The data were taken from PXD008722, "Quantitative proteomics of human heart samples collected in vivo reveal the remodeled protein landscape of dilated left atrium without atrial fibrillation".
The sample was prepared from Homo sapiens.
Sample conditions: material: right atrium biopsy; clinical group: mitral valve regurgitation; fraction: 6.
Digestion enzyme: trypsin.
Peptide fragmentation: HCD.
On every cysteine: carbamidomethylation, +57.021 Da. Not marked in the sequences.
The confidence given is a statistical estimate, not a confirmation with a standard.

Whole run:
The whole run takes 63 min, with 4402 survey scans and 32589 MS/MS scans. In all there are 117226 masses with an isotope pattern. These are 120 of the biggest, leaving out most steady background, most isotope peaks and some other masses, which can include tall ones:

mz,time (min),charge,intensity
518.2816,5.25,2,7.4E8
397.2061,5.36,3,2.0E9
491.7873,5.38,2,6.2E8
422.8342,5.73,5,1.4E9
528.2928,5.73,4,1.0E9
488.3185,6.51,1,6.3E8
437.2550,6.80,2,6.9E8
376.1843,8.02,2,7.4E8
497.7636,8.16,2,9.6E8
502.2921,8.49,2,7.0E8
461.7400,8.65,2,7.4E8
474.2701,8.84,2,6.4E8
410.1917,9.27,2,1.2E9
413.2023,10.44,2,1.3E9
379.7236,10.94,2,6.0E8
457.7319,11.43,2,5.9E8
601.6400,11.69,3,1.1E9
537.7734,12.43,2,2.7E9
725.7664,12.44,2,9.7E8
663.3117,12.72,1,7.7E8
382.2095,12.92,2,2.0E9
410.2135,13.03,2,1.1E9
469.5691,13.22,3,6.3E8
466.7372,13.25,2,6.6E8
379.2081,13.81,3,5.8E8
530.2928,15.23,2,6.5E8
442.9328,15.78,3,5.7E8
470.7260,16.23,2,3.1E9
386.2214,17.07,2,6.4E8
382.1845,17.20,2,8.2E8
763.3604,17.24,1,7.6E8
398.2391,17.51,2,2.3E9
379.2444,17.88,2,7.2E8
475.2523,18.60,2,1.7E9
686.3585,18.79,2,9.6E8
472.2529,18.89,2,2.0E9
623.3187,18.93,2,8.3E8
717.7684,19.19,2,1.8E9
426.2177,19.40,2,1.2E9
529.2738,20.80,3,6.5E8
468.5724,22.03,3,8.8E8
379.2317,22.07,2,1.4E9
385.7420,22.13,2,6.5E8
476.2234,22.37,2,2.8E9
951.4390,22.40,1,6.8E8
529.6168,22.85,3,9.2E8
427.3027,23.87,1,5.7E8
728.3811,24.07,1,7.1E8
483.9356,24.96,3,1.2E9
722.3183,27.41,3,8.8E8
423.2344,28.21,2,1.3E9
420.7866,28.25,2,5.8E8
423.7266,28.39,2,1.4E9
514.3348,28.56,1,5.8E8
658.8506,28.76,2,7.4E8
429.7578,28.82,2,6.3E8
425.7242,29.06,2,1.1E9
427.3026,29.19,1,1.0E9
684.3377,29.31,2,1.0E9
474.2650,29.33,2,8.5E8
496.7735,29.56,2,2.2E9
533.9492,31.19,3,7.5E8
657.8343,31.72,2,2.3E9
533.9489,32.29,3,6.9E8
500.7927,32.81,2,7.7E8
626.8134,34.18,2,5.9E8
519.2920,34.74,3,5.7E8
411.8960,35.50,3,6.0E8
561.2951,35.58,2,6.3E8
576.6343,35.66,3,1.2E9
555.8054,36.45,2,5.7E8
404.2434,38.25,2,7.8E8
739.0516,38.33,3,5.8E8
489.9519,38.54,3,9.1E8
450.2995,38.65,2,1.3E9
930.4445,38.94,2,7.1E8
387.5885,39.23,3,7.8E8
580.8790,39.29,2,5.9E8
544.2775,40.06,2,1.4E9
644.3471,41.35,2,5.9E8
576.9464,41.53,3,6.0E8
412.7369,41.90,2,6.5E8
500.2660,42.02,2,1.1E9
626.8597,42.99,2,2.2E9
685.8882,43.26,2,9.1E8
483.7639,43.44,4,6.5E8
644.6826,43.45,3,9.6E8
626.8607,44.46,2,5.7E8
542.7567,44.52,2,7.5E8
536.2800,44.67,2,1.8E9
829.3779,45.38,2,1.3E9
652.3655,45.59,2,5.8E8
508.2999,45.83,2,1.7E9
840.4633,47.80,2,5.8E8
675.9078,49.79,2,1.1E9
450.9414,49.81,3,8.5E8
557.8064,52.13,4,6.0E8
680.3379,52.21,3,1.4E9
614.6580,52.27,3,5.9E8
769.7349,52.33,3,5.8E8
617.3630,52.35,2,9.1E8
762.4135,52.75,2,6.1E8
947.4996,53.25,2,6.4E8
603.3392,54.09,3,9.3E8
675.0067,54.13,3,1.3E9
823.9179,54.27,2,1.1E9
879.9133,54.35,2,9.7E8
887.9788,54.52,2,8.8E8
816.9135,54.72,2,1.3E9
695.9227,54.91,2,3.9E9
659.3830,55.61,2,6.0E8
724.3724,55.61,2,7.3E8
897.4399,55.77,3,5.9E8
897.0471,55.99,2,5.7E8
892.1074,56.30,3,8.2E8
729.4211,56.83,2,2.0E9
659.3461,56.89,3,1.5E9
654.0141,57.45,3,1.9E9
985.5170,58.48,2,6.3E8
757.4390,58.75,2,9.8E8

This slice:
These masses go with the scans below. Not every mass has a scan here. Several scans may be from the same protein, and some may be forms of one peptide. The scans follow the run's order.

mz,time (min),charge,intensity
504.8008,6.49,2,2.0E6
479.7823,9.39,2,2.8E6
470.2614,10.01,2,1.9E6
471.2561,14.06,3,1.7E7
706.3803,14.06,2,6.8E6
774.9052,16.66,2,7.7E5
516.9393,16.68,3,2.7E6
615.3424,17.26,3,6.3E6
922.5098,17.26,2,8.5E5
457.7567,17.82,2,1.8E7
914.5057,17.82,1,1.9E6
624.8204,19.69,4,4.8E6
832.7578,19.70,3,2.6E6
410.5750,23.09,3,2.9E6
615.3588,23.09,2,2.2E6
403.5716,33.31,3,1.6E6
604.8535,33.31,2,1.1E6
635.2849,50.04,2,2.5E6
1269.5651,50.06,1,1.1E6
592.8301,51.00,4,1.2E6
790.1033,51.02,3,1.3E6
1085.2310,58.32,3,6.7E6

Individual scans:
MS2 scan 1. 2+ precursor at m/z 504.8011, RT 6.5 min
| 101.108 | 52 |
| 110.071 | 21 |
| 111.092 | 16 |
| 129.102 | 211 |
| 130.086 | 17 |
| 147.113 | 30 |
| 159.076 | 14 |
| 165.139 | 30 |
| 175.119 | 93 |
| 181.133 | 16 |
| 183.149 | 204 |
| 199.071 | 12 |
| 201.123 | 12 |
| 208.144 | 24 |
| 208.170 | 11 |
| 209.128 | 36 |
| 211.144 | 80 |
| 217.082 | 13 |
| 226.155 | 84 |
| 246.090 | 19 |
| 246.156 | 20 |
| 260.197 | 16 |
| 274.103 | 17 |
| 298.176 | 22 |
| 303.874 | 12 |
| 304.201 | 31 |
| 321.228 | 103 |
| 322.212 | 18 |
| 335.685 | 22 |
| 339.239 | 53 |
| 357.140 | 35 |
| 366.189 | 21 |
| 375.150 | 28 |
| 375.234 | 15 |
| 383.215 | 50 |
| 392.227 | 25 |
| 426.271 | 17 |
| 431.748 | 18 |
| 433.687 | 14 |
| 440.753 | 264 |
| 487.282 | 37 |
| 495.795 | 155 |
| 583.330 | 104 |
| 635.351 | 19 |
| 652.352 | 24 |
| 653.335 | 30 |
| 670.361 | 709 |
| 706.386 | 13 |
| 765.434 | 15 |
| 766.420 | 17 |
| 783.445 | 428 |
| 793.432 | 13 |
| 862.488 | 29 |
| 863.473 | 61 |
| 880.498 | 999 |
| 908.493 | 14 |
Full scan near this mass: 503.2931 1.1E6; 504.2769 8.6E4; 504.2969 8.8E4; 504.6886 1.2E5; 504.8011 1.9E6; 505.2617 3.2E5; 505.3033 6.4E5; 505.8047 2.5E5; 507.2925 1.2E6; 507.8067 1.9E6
First choice: KPISSIHAR
Confidence: high
Protein: Cardiomyopathy-associated protein 5 (CMYA5, Q8N3K9)
Fragment matches: 101.11: a1; 110.07: Imm-H; 175.12: y1; 183.15: internal-PI-CO; 201.12: internal-IS; 208.14: b2-H2O; 209.13: b2-NH3; 211.14: internal-PI; 226.16: b2; 246.16: y2; 298.18: internal-PIS; 321.23: b3-H2O; 322.21: b3-NH3; 335.69: y6^2; 339.24: b3; 366.19: y3-NH3; 383.22: y3; 392.23: y7^2; 426.27: b4; 431.75: y8-H2O^2; 440.75: y8^2; 495.80: p-H2O^2; 583.33: y5; 635.35: internal-PISSIH; 652.35: y6-H2O; 653.34: y6-NH3; 670.36: y6; 765.43: y7-H2O; 766.42: y7-NH3; 783.45: y7; 862.49: y8-H2O; 863.47: y8-NH3; 880.50: y8

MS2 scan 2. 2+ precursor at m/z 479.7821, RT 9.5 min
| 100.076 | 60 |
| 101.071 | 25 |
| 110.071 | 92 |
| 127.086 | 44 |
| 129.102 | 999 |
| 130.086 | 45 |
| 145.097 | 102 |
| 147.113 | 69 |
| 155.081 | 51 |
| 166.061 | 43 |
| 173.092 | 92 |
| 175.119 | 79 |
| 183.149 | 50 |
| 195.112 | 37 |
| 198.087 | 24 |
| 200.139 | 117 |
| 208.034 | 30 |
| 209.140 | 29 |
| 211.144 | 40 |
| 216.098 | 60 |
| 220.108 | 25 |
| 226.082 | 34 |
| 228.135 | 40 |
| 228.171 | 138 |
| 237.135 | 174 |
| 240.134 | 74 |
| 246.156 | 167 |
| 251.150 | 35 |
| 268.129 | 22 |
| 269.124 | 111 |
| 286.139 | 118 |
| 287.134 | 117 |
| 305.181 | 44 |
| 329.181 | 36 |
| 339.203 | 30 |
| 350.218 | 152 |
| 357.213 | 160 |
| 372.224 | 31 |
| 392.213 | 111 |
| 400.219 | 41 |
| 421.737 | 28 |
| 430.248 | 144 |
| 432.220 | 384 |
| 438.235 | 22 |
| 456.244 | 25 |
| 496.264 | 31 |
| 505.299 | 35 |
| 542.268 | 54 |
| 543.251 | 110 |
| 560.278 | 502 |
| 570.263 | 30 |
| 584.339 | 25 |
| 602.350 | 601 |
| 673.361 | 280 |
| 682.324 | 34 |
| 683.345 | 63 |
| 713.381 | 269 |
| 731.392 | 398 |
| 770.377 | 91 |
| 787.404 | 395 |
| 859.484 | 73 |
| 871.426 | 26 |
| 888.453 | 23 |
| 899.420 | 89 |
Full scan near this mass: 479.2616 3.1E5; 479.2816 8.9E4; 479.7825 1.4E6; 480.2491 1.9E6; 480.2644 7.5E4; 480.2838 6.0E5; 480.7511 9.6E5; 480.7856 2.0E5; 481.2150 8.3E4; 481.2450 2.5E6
First choice: VKEPLSSAK
Confidence: high
Protein: Cardiomyopathy-associated protein 5 (CMYA5, Q8N3K9)
Fragment matches: 129.10: y1-H2O; 130.09: y1-NH3; 147.11: y1; 200.14: y2-H2O; 211.14: b2-NH3; 228.17: b2; 305.18: y3; 339.20: b3-H2O; 357.21: b3; 392.21: y4; 421.74: y8-NH3^2; 430.25: y8^2; 456.24: internal-PLSSA; 505.30: y5; 584.34: y6-H2O; 602.35: y6; 713.38: y7-H2O; 731.39: y7; 859.48: y8

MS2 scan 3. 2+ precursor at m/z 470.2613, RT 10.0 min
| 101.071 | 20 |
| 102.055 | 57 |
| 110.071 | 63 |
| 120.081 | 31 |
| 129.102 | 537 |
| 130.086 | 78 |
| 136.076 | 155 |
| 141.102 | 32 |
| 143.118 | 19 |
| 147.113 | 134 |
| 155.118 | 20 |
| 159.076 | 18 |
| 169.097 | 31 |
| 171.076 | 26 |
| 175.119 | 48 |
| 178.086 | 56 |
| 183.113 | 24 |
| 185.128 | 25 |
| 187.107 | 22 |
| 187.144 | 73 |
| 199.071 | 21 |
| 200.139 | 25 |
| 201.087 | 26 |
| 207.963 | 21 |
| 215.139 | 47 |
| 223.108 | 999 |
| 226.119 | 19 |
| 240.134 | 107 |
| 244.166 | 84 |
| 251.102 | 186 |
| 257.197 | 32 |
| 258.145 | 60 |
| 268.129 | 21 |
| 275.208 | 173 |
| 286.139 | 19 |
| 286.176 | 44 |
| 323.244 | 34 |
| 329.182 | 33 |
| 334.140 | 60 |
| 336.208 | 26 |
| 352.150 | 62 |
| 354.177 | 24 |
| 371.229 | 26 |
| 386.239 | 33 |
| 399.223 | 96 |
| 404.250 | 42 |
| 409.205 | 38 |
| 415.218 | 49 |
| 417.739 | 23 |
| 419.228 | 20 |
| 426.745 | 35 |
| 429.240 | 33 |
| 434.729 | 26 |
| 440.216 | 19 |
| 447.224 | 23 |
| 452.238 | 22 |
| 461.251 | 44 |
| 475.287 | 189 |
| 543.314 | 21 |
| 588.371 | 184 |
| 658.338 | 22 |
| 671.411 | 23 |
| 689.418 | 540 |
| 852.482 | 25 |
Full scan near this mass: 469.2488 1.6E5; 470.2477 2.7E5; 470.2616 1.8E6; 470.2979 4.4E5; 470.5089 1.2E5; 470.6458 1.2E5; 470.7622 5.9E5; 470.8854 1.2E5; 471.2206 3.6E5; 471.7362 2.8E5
First choice: SYTLAEKK
Confidence: high
Protein: Cardiomyopathy-associated protein 5 (CMYA5, Q8N3K9)
Fragment matches: 102.06: Imm-E; 129.10: y1-H2O; 130.09: y1-NH3; 136.08: Imm-Y; 147.11: y1; 185.13: internal-LA; 187.14: internal-TL-CO; 201.09: internal-AE; 215.14: internal-TL; 223.11: a2; 240.13: internal-EK-H2O; 251.10: b2; 257.20: y2-H2O; 258.15: internal-EK; 275.21: y2; 286.18: y5-NH3^2; 329.18: internal-AEK; 334.14: b3-H2O; 336.21: y6-H2O^2; 352.15: b3; 386.24: y3-H2O; 404.25: y3; 415.22: internal-TLAE; 417.74: y7-H2O^2; 426.75: y7^2; 447.22: b4-H2O; 461.25: p-H2O^2; 475.29: y4; 588.37: y5; 671.41: y6-H2O; 689.42: y6; 852.48: y7

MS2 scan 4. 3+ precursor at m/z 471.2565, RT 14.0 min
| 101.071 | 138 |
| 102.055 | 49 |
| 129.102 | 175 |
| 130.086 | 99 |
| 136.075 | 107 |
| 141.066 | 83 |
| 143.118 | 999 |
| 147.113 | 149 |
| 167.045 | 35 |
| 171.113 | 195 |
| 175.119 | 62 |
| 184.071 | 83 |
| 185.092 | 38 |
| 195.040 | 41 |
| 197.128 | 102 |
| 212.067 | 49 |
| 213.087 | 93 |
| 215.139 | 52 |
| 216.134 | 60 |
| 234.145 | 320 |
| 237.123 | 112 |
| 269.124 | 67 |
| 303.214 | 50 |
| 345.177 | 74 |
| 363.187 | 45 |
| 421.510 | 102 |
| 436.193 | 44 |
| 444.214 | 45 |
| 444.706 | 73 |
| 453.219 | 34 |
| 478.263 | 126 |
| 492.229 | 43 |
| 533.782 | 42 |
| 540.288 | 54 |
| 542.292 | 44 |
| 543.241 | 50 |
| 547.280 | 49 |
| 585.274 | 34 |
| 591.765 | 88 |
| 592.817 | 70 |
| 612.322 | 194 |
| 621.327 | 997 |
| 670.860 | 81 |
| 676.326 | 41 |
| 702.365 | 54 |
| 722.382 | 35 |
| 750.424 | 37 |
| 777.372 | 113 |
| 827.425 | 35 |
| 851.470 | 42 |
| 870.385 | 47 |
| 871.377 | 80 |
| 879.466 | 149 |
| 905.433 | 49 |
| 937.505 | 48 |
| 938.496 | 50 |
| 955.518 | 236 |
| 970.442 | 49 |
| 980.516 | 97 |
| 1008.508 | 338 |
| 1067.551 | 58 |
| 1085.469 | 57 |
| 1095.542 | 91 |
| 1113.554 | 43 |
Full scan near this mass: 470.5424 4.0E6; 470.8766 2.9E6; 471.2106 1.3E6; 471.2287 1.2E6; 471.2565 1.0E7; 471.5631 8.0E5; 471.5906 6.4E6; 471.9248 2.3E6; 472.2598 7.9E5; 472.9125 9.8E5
First choice: AVGTQPRPLEESK
Confidence: high
Protein: Cardiomyopathy-associated protein 5 (CMYA5, Q8N3K9)
Fragment matches: 101.07: Imm-Q; 102.06: Imm-E; 129.10: y1-H2O; 130.09: y1-NH3; 143.12: a2; 147.11: y1; 171.11: b2; 216.13: y2-H2O; 234.15: y2; 345.18: y3-H2O; 363.19: y3; 478.26: y8^2; 492.23: y4; 533.78: y9-NH3^2; 542.29: y9^2; 592.82: y10^2; 612.32: y11-H2O^2; 621.33: y11^2; 670.86: y12^2; 702.37: y6; 722.38: internal-PRPLEE; 937.51: y8-H2O; 938.50: y8-NH3; 955.52: y8
Probably mixed in: ELTYQTEEDRK, 3+, precursor 471.23. Ions: 303.21: y2; 547.28: y4; 676.33: y5; 777.37: y6; 905.43: y7

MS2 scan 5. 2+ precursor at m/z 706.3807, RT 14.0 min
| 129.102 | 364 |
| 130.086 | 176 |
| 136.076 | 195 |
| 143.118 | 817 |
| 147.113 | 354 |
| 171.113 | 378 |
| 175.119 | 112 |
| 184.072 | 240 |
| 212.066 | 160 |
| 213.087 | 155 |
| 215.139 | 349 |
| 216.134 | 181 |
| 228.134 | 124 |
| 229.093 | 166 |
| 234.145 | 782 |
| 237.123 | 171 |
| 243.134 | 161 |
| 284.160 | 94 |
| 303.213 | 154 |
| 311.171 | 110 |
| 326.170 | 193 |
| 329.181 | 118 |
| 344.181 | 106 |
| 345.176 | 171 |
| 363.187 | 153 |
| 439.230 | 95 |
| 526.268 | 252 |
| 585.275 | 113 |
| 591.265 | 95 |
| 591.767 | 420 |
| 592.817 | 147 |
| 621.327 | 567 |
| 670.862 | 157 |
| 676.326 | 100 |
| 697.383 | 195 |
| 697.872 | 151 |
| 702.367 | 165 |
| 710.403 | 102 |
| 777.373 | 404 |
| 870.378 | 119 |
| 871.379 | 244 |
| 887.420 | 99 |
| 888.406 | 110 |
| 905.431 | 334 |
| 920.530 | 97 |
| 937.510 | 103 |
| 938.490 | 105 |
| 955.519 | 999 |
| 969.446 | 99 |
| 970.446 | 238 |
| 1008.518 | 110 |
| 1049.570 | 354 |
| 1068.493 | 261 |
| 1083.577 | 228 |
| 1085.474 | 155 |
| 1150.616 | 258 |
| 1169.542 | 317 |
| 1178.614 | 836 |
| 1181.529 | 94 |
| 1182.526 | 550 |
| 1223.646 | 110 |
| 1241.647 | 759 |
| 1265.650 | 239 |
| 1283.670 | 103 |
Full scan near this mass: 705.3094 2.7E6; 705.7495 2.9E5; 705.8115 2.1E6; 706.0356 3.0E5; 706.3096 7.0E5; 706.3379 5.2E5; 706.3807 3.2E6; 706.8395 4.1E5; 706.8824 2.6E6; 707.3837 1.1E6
The same neutral mass as scan 4, at another charge and at about the same time. The peaks in common include scan 4's y1, y2, y3, y6, y8, y10^2, y11^2 and y12^2.
First choice: AVGTQPRPLEESK
Confidence: high
Protein: Cardiomyopathy-associated protein 5 (CMYA5, Q8N3K9)
Fragment matches: 129.10: y1-H2O; 130.09: y1-NH3; 143.12: a2; 147.11: y1; 171.11: b2; 215.14: internal-LE-CO; 216.13: y2-H2O; 228.13: b3; 234.15: y2; 243.13: internal-LE; 311.17: b4-H2O; 329.18: b4; 345.18: y3-H2O; 363.19: y3; 439.23: b5-H2O; 592.82: y10^2; 621.33: y11^2; 670.86: y12^2; 697.87: p-NH3^2; 702.37: y6; 920.53: b9; 937.51: y8-H2O; 938.49: y8-NH3; 955.52: y8; 1049.57: b10; 1083.58: y9; 1150.62: a11; 1178.61: b11; 1223.65: y11-H2O; 1241.65: y11; 1265.65: b12

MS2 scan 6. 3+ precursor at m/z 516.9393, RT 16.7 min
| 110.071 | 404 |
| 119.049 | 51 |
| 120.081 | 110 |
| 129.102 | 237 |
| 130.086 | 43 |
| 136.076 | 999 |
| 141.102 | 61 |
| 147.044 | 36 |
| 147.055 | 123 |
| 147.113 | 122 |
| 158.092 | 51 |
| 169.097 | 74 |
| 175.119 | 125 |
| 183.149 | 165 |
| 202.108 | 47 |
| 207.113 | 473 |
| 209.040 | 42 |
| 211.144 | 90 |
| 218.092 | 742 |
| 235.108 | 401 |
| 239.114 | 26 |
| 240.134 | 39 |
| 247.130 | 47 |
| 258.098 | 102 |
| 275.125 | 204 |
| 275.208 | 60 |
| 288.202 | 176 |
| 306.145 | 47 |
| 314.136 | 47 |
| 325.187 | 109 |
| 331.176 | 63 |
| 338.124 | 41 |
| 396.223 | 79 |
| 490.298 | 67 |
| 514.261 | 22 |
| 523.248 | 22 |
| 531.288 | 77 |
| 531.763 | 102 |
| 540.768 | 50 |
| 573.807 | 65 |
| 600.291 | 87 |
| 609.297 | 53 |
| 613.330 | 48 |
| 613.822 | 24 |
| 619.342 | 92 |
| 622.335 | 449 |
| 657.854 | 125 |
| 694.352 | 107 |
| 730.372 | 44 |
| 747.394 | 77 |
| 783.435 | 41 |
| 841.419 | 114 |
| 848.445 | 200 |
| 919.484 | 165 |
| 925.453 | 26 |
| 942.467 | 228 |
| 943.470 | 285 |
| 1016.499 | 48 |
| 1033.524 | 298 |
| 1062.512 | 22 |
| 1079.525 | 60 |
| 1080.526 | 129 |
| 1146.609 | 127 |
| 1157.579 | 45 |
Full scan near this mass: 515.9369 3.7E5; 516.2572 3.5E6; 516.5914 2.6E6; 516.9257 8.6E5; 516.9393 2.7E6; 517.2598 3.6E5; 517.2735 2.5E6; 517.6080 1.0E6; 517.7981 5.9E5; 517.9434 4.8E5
First choice: YAAPLNATQESQKK
Confidence: high
Protein: Cardiomyopathy-associated protein 5 (CMYA5, Q8N3K9)
Fragment matches: 129.10: y1-H2O; 130.09: y1-NH3; 136.08: Imm-Y; 141.10: internal-AP-CO; 147.11: y1; 169.10: internal-AP; 183.15: internal-PL-CO; 207.11: a2; 211.14: internal-PL; 235.11: b2; 240.13: internal-AAP; 275.21: y2; 306.15: b3; 325.19: internal-PLN; 396.22: internal-APLN; 490.30: y4; 573.81: y10^2; 613.33: y11-H2O^2; 613.82: y11-NH3^2; 619.34: y5; 622.34: y11^2; 657.85: y12^2; 730.37: y6-NH3; 747.39: y6; 848.45: y7; 919.48: y8; 1016.50: y9-NH3; 1033.52: y9; 1146.61: y10

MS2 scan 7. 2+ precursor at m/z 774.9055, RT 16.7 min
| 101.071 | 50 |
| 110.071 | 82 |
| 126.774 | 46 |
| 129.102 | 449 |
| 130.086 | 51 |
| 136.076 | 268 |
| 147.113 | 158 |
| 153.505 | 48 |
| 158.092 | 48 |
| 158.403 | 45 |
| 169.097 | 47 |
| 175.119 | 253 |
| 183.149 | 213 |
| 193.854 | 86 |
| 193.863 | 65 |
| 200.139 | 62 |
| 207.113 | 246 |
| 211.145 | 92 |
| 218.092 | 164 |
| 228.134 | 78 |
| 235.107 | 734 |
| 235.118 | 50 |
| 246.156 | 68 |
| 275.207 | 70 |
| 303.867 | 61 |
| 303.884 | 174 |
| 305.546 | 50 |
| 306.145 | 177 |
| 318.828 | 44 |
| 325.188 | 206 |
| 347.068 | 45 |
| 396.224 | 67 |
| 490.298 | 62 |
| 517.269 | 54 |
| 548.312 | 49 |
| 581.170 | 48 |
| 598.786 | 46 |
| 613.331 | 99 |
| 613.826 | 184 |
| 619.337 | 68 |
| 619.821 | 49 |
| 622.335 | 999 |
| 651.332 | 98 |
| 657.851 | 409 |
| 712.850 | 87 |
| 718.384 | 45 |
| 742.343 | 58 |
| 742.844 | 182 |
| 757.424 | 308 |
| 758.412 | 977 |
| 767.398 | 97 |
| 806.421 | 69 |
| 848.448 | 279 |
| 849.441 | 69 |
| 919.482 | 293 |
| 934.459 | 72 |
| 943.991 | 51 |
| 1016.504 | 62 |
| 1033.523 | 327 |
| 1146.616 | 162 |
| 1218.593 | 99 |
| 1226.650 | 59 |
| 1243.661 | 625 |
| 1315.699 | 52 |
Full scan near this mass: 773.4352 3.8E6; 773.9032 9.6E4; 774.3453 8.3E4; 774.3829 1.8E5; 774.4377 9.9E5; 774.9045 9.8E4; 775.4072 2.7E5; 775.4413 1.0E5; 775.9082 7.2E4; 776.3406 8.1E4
The same neutral mass as scan 6, in a different charge state and at about the same time. Shared peaks include that scan's y4, y5, y7, y8, y9, y10, y11^2 and y12^2.
First choice: YAAPLNATQESQKK
Confidence: high
Protein: Cardiomyopathy-associated protein 5 (CMYA5, Q8N3K9)
Fragment matches: 101.07: Imm-Q; 129.10: y1-H2O; 130.09: y1-NH3; 136.08: Imm-Y; 147.11: y1; 169.10: internal-AP; 183.15: internal-PL-CO; 200.14: internal-LN-CO; 207.11: a2; 211.15: internal-PL; 228.13: internal-LN; 235.11: b2; 275.21: y2; 306.15: b3; 325.19: internal-PLN; 396.22: internal-APLN; 490.30: y4; 517.27: y9^2; 613.33: y11-H2O^2; 613.83: y11-NH3^2; 619.34: y5; 622.34: y11^2; 657.85: y12^2; 848.45: y7; 919.48: y8; 1016.50: y9-NH3; 1033.52: y9; 1146.62: y10; 1226.65: y11-NH3; 1243.66: y11

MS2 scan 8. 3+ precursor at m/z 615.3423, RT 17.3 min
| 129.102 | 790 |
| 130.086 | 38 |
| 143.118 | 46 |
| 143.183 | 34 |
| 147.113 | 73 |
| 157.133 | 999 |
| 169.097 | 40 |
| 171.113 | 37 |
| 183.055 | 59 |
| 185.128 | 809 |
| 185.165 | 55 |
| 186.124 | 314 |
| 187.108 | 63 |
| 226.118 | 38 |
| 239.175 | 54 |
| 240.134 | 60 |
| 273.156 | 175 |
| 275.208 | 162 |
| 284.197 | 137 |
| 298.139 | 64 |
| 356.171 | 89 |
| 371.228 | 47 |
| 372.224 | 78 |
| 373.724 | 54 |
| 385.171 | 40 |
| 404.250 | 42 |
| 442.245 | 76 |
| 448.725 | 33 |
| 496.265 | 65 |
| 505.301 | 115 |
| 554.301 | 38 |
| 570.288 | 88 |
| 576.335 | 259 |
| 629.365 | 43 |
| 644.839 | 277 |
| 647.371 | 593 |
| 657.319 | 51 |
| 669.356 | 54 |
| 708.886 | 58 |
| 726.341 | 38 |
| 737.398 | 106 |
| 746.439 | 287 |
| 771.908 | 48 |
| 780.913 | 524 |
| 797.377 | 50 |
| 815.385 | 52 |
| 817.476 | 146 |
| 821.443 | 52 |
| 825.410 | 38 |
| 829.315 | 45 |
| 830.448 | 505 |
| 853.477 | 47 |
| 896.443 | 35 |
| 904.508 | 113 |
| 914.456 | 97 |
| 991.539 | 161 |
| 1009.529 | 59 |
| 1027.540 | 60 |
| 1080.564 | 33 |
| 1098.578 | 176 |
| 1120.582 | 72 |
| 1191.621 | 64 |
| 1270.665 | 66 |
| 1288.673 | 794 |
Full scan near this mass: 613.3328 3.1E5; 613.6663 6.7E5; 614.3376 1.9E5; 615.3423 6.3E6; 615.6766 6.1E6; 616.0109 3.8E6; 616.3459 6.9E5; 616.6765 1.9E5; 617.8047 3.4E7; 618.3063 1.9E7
First choice: ALVSGKPAESSAVAATEKK
Confidence: high
Protein: NADH dehydrogenase [ubiquinone] 1 alpha subcomplex subunit 7 (NDUFA7, O95182)
Fragment matches: 129.10: y1-H2O; 130.09: y1-NH3; 143.12: internal-AV-CO; 147.11: y1; 157.13: a2; 169.10: internal-PA; 171.11: internal-AV; 185.13: b2; 186.12: internal-GK; 187.11: internal-VS; 273.16: internal-SGK; 275.21: y2; 284.20: b3; 298.14: internal-PAE; 371.23: b4; 372.22: internal-VSGK; 373.72: y7^2; 385.17: internal-PAES; 404.25: y3; 505.30: y4; 576.34: y5; 629.37: y6-H2O; 644.84: y13^2; 647.37: y6; 708.89: y14^2; 737.40: y15^2; 746.44: y7; 771.91: y16-H2O^2; 780.91: y16^2; 817.48: y8; 821.44: y17-H2O^2; 830.45: y17^2; 853.48: b9; 904.51: y9; 991.54: y10; 1009.53: b11-H2O; 1027.54: b11; 1080.56: b12-H2O; 1098.58: b12; 1120.58: y11; 1191.62: y12; 1270.67: y13-H2O; 1288.67: y13

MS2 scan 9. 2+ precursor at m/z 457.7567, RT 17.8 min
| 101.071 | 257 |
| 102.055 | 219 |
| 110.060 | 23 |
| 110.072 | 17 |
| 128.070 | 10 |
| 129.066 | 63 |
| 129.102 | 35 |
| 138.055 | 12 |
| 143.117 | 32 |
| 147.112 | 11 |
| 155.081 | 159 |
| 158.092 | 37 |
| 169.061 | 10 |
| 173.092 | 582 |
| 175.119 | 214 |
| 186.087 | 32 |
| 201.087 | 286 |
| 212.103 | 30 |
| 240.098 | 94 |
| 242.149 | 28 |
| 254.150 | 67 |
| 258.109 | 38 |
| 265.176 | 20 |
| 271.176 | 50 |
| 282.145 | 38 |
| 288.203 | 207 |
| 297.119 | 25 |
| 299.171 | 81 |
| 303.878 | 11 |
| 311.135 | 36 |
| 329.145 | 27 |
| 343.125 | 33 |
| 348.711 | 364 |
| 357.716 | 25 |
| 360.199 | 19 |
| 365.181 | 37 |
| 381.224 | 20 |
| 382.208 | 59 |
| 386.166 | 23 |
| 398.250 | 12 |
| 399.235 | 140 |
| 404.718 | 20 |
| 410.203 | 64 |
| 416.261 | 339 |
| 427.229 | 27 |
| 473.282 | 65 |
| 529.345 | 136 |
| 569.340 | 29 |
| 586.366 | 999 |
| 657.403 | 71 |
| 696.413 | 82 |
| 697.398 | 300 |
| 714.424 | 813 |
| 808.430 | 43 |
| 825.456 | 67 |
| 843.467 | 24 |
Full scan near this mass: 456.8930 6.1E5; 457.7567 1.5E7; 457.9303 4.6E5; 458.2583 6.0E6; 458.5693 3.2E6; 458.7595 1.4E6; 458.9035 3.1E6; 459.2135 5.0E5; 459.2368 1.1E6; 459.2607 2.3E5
First choice: AEQGIQLR
Confidence: high
Protein: Cardiomyopathy-associated protein 5 (CMYA5, Q8N3K9)
Fragment matches: 101.07: Imm-Q; 102.06: Imm-E; 158.09: y1-NH3; 173.09: a2; 175.12: y1; 186.09: internal-QG; 201.09: b2; 240.10: internal-EQ-H2O; 242.15: internal-IQ; 258.11: internal-EQ; 265.18: y4^2; 271.18: y2-NH3; 288.20: y2; 299.17: internal-QGI; 311.14: b3-H2O; 329.15: b3; 357.72: y6^2; 386.17: b4; 398.25: y3-H2O; 399.24: y3-NH3; 416.26: y3; 427.23: internal-QGIQ; 529.35: y4; 569.34: y5-NH3; 586.37: y5; 697.40: y6-NH3; 714.42: y6; 825.46: y7-H2O; 843.47: y7

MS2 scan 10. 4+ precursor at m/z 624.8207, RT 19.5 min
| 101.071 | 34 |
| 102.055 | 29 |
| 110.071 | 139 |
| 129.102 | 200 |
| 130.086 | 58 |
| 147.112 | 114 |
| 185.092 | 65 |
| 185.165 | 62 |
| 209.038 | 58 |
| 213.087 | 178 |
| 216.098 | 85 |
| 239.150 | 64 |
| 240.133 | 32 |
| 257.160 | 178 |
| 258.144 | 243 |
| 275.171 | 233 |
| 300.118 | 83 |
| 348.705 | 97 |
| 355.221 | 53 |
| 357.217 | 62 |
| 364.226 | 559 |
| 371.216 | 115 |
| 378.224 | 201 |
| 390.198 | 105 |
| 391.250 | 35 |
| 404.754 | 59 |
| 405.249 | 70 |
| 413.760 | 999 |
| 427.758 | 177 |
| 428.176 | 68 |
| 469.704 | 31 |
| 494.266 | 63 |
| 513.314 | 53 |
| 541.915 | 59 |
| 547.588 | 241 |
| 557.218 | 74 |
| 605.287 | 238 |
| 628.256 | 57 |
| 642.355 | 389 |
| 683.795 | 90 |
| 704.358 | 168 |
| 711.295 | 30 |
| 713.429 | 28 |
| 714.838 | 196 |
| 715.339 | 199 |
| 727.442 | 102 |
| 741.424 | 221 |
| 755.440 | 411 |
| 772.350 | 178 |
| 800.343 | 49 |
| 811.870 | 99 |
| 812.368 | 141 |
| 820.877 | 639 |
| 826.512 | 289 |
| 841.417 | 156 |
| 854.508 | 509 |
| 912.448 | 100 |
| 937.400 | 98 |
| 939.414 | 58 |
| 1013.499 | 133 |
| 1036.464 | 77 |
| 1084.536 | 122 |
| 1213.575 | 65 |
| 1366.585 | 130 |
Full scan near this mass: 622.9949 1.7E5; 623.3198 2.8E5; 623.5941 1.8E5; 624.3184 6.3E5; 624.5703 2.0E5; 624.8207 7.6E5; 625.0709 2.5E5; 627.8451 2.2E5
First choice: VRKEEIVPDSQEATAHVSQDQK selected as M+2
Confidence: high
Protein: Cardiomyopathy-associated protein 5 (CMYA5, Q8N3K9)
Fragment matches: 101.07: Imm-Q; 102.06: Imm-E; 110.07: Imm-H; 129.10: y1-H2O; 130.09: y1-NH3; 147.11: y1; 185.09: internal-PD-CO; 213.09: internal-PD; 216.10: internal-SQ; 239.15: b2-NH3; 257.16: b4^2; 258.14: y2-NH3; 275.17: y2; 300.12: internal-PDS; 378.22: b6^2; 390.20: y3; 427.76: b7^2; 428.18: internal-PDSQ; 513.31: b4; 547.59: y15^3; 557.22: internal-PDSQE; 605.29: y5; 628.26: internal-PDSQEA; 642.36: b5; 704.36: y6; 714.84: y13^2; 715.34: y13^2 M+1; 727.44: a6; 755.44: b6; 772.35: y14^2; 811.87: y15-H2O^2; 812.37: y15-NH3^2; 820.88: y15^2; 826.51: a7; 841.42: y7; 854.51: b7; 912.45: y8; 1013.50: y9; 1084.54: y10; 1213.58: y11

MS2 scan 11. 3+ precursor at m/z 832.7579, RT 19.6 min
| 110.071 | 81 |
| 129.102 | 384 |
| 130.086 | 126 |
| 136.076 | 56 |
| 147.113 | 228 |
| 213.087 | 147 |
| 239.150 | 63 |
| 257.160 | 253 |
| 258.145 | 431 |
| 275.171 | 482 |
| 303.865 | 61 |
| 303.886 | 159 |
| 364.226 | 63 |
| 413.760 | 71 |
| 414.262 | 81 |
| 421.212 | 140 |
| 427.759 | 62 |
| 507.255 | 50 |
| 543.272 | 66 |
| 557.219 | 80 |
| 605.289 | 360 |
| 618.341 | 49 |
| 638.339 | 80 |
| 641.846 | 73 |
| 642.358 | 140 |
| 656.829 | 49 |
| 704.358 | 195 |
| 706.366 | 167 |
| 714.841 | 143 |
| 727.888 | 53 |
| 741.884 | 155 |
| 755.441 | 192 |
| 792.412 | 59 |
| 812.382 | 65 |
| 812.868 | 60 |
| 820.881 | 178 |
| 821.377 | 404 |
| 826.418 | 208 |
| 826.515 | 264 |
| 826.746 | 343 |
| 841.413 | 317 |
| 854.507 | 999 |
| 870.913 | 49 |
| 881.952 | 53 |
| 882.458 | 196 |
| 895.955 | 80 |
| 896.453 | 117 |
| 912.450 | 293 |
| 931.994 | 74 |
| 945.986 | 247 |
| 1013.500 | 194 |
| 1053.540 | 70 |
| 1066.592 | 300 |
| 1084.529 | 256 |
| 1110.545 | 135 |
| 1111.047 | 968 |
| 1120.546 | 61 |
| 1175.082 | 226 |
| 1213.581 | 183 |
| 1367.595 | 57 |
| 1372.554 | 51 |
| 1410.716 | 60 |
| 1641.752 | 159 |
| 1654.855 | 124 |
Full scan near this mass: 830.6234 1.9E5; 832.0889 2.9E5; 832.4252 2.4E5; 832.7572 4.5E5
First choice: VRKEEIVPDSQEATAHVSQDQK selected as M+2
Confidence: fairly high
Lower-ranked matches: VRKEEIVPDSQ[Deamidated]EATAHVSQDQK selected as M+1 - very low
Protein: Cardiomyopathy-associated protein 5 (CMYA5, Q8N3K9)
Fragment matches, taking the likeliest candidate: 110.07: Imm-H; 129.10: y1-H2O; 130.09: y1-NH3; 147.11: y1; 213.09: internal-PD; 239.15: b2-NH3; 257.16: b4^2; 258.15: y2-NH3; 275.17: y2; 421.21: y7^2; 427.76: b7^2; 507.26: y9^2; 557.22: internal-PDSQE; 605.29: y5; 642.36: b5; 704.36: y6; 714.84: y13^2; 755.44: b6; 820.88: y15^2; 821.38: y15^2 M+1; 826.42: p-NH3^3; 826.52: a7; 826.75: p-NH3^3 M+1; 841.41: y7; 854.51: b7; 895.96: b16^2; 896.45: b16^2 M+1; 912.45: y8; 1013.50: y9; 1066.59: b9; 1084.53: y10; 1110.55: b20^2; 1111.05: y20-H2O^2; 1213.58: y11; 1410.72: b12

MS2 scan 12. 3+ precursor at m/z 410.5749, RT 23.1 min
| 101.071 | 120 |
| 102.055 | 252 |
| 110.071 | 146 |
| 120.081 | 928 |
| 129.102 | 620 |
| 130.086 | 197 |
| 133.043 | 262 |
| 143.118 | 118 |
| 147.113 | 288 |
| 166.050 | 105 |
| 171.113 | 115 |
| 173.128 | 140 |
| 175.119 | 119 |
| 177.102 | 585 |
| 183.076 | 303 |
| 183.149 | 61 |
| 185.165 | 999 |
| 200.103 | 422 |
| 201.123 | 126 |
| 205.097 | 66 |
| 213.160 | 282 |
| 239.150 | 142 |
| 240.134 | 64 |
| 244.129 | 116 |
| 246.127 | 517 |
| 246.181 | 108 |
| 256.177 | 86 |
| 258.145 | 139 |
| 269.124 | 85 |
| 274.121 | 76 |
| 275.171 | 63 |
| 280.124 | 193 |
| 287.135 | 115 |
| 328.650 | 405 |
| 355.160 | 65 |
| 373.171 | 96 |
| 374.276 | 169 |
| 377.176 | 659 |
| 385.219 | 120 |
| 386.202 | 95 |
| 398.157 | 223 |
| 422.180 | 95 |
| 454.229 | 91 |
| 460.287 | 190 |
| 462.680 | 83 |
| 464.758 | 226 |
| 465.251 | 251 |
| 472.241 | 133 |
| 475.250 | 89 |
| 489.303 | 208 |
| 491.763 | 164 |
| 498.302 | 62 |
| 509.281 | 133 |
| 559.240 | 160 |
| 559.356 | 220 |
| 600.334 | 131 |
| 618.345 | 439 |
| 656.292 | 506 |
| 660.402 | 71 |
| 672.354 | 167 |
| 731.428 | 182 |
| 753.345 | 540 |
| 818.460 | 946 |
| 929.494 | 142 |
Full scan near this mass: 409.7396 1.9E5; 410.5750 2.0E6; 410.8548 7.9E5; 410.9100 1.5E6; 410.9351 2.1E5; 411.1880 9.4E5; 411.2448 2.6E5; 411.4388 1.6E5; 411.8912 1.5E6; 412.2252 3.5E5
First choice: LVAQSIEDKVK
Confidence: high
Protein: Cardiomyopathy-associated protein 5 (CMYA5, Q8N3K9)
Fragment matches: 101.07: Imm-Q; 102.06: Imm-E; 129.10: y1-H2O; 130.09: y1-NH3; 147.11: y1; 185.17: a2; 213.16: b2; 246.18: y2; 269.12: internal-AQS-H2O; 287.14: internal-AQS; 355.16: internal-EDK-H2O; 373.17: internal-EDK; 374.28: y3; 386.20: internal-VAQS; 464.76: y8-H2O^2; 465.25: y8-NH3^2; 472.24: internal-EDKV; 489.30: y4; 509.28: y9^2; 600.33: y5-H2O; 618.35: y5; 731.43: y6; 818.46: y7; 929.49: y8-NH3

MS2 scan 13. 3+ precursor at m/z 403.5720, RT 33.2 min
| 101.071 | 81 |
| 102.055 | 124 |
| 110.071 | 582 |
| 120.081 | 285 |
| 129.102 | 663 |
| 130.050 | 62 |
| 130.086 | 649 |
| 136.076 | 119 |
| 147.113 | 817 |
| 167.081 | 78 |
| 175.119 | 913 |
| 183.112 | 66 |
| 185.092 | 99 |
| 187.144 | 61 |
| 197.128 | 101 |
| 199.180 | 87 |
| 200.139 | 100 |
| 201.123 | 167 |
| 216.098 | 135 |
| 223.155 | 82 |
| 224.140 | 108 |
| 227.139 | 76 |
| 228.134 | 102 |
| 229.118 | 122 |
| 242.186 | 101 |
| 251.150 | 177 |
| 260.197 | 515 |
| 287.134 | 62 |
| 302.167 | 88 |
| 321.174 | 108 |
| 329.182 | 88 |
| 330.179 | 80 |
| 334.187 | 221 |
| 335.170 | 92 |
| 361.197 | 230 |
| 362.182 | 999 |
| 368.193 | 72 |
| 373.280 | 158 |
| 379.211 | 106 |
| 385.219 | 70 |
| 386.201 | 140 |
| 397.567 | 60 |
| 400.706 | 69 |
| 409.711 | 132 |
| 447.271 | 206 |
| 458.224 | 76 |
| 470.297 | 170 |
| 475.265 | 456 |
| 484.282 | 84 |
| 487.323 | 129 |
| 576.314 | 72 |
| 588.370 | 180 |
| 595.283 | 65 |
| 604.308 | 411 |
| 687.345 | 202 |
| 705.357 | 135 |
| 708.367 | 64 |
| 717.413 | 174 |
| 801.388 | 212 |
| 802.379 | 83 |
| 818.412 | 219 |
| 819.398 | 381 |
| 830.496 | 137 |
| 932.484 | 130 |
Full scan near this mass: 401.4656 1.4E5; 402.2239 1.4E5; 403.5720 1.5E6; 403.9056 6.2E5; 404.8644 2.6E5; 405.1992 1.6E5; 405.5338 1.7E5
First choice: QLHLETNILK
Confidence: high
Protein: A-kinase anchor protein SPHKAP (SPHKAP, Q2M3C7)
Fragment matches: 101.07: a1; 102.06: Imm-E; 110.07: Imm-H; 129.10: y1-H2O; 130.09: y1-NH3; 147.11: y1; 187.14: y3^2; 200.14: internal-NI-CO; 216.10: internal-TN; 223.16: internal-LH-CO; 224.14: b2-H2O; 228.13: internal-NI; 242.19: y2-H2O; 251.15: internal-LH; 260.20: y2; 302.17: b5-H2O^2; 329.18: internal-TNI; 361.20: b3-H2O; 362.18: b3-NH3; 373.28: y3; 379.21: b3; 397.57: p-H2O^3; 409.71: b7-H2O^2; 458.22: internal-LETN; 470.30: y4-NH3; 484.28: y8^2; 487.32: y4; 588.37: y5; 604.31: b5-NH3; 705.36: b6-NH3; 717.41: y6; 818.41: b7-H2O; 819.40: b7-NH3; 830.50: y7; 932.48: b8-NH3

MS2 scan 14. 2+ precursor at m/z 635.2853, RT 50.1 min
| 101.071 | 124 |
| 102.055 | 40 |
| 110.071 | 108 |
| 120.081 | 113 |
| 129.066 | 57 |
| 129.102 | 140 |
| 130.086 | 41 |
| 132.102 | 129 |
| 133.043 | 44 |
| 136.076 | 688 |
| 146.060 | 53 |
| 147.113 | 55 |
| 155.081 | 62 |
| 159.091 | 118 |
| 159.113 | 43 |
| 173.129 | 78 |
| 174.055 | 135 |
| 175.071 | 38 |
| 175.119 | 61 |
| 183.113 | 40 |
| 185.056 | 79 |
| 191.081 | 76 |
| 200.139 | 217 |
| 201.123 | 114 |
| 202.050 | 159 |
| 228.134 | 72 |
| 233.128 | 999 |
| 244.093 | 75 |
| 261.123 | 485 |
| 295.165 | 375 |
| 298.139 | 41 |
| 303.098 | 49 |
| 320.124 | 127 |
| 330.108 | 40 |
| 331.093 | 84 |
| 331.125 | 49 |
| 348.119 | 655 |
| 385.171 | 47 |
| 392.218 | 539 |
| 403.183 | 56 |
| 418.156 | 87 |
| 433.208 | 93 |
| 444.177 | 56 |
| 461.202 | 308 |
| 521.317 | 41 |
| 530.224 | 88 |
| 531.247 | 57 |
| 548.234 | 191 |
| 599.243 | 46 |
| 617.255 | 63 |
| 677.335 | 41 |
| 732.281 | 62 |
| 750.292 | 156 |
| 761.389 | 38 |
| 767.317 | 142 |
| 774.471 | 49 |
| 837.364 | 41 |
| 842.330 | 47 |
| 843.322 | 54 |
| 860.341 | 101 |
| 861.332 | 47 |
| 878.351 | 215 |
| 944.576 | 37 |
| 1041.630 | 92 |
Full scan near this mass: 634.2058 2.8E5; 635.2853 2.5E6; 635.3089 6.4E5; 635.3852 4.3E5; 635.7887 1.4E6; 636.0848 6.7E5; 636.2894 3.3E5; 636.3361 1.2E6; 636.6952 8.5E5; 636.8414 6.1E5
First choice: W[Dioxidation]ELSSDQPYL
Confidence: fairly high
Protein: NADH dehydrogenase [ubiquinone] 1 alpha subcomplex subunit 7 (NDUFA7, O95182)
Fragment matches: 101.07: Imm-Q; 102.06: Imm-E; 132.10: y1; 136.08: Imm-Y; 159.09: Imm-W; 173.13: internal-LS-CO; 175.07: internal-SS; 183.11: internal-LS-H2O; 191.08: a1; 201.12: internal-LS; 233.13: internal-PY-CO; 244.09: internal-DQ; 261.12: internal-PY; 295.17: y2; 320.12: a2; 330.11: b2-H2O; 331.13: internal-SDQ; 348.12: b2; 392.22: y3; 403.18: internal-LSSD; 418.16: internal-SSDQ; 433.21: a3; 461.20: b3; 530.22: b4-H2O; 548.23: b4; 617.26: b5-H2O; 732.28: b6-H2O; 750.29: b6; 860.34: b7-H2O; 861.33: b7-NH3; 878.35: b7

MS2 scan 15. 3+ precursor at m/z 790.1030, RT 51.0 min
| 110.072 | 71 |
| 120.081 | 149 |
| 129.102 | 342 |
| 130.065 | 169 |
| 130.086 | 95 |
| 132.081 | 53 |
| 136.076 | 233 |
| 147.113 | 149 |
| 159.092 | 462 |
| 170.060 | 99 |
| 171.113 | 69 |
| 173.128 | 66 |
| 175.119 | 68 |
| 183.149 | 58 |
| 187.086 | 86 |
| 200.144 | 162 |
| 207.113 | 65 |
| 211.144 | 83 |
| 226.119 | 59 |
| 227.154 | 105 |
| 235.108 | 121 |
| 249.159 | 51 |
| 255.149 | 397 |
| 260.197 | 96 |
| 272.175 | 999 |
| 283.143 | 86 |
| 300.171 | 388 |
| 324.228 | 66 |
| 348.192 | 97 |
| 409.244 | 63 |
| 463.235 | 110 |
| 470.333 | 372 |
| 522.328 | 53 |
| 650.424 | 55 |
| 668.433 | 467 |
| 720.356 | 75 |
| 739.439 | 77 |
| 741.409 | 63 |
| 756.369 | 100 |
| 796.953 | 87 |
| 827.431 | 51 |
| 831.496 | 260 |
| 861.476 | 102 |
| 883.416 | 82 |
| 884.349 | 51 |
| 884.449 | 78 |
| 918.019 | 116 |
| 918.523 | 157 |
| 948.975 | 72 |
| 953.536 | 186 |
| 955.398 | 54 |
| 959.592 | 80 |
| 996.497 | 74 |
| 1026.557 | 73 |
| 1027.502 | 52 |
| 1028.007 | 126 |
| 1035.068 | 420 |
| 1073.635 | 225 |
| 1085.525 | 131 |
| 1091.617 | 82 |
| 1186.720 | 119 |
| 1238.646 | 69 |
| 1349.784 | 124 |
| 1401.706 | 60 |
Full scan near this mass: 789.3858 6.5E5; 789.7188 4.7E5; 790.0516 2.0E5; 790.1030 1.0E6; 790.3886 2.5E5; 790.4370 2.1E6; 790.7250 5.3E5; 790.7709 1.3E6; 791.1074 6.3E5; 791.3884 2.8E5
First choice: WLYALEDKYINKYPTPLIK
Confidence: high
Protein: A-kinase anchor protein SPHKAP (SPHKAP, Q2M3C7)
Fragment matches: 129.10: y1-H2O; 130.09: y1-NH3; 136.08: Imm-Y; 147.11: y1; 159.09: Imm-W; 183.15: internal-PL-CO; 207.11: internal-YA-CO; 211.14: internal-PL; 227.15: y4-NH3^2; 235.11: internal-YA; 260.20: y2; 272.18: a2; 300.17: b2; 324.23: internal-PLI; 348.19: internal-LYA; 409.24: internal-PTPL; 463.24: b3; 470.33: y4; 522.33: internal-PTPLI; 650.42: y6-H2O; 668.43: y6; 739.44: y12^2; 796.95: y13^2; 831.50: y7; 861.48: y14^2; 918.02: y15^2; 918.52: y15^2 M+1; 953.54: y16^2; 959.59: y8; 1026.56: y17-NH3^2; 1035.07: y17^2; 1073.64: y9; 1091.62: y18^2; 1186.72: y10; 1349.78: y11

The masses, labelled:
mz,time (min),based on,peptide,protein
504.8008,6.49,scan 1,KPISSIHAR,CMYA5
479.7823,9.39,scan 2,VKEPLSSAK,CMYA5
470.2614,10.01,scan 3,SYTLAEKK,CMYA5
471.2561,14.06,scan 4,AVGTQPRPLEESK,CMYA5
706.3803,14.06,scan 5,AVGTQPRPLEESK,CMYA5
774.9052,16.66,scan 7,YAAPLNATQESQKK,CMYA5
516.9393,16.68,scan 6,YAAPLNATQESQKK,CMYA5
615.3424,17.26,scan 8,ALVSGKPAESSAVAATEKK,NDUFA7
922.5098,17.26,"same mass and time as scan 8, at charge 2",ALVSGKPAESSAVAATEKK,NDUFA7
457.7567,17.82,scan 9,AEQGIQLR,CMYA5
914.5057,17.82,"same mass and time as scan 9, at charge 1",AEQGIQLR,CMYA5
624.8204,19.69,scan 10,VRKEEIVPDSQEATAHVSQDQK selected as M+2,CMYA5
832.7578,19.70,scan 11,VRKEEIVPDSQEATAHVSQDQK selected as M+2,CMYA5
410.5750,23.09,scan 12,LVAQSIEDKVK,CMYA5
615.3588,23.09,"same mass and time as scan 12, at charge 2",LVAQSIEDKVK,CMYA5
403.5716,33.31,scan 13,QLHLETNILK,SPHKAP
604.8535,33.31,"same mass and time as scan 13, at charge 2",QLHLETNILK,SPHKAP
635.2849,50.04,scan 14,W[Dioxidation]ELSSDQPYL,NDUFA7
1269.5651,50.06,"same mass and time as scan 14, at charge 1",W[Dioxidation]ELSSDQPYL,NDUFA7
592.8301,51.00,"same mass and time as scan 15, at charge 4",WLYALEDKYINKYPTPLIK,SPHKAP
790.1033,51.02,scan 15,WLYALEDKYINKYPTPLIK,SPHKAP
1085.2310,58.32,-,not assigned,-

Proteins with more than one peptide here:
- Scans 1, 2, 3, 4, 5, 6, 7, 9, 10, 11 and 12: 8 peptides of Cardiomyopathy-associated protein 5 (CMYA5, Q8N3K9). These scans cover residues 287-297, 351-358, 801-814, 1204-1225, 2133-2141, 2464-2471, 2702-2714 and 2881-2889 of its 4069 residues.
- Scans 8 and 14: 2 peptides of NADH dehydrogenase [ubiquinone] 1 alpha subcomplex subunit 7 (NDUFA7, O95182). These scans cover residues 75-93 and 104-113 of its 113 residues.
- Scans 13 and 15: 2 peptides of A-kinase anchor protein SPHKAP (SPHKAP, Q2M3C7). These scans cover residues 189-198 and 264-282 of its 1700 residues.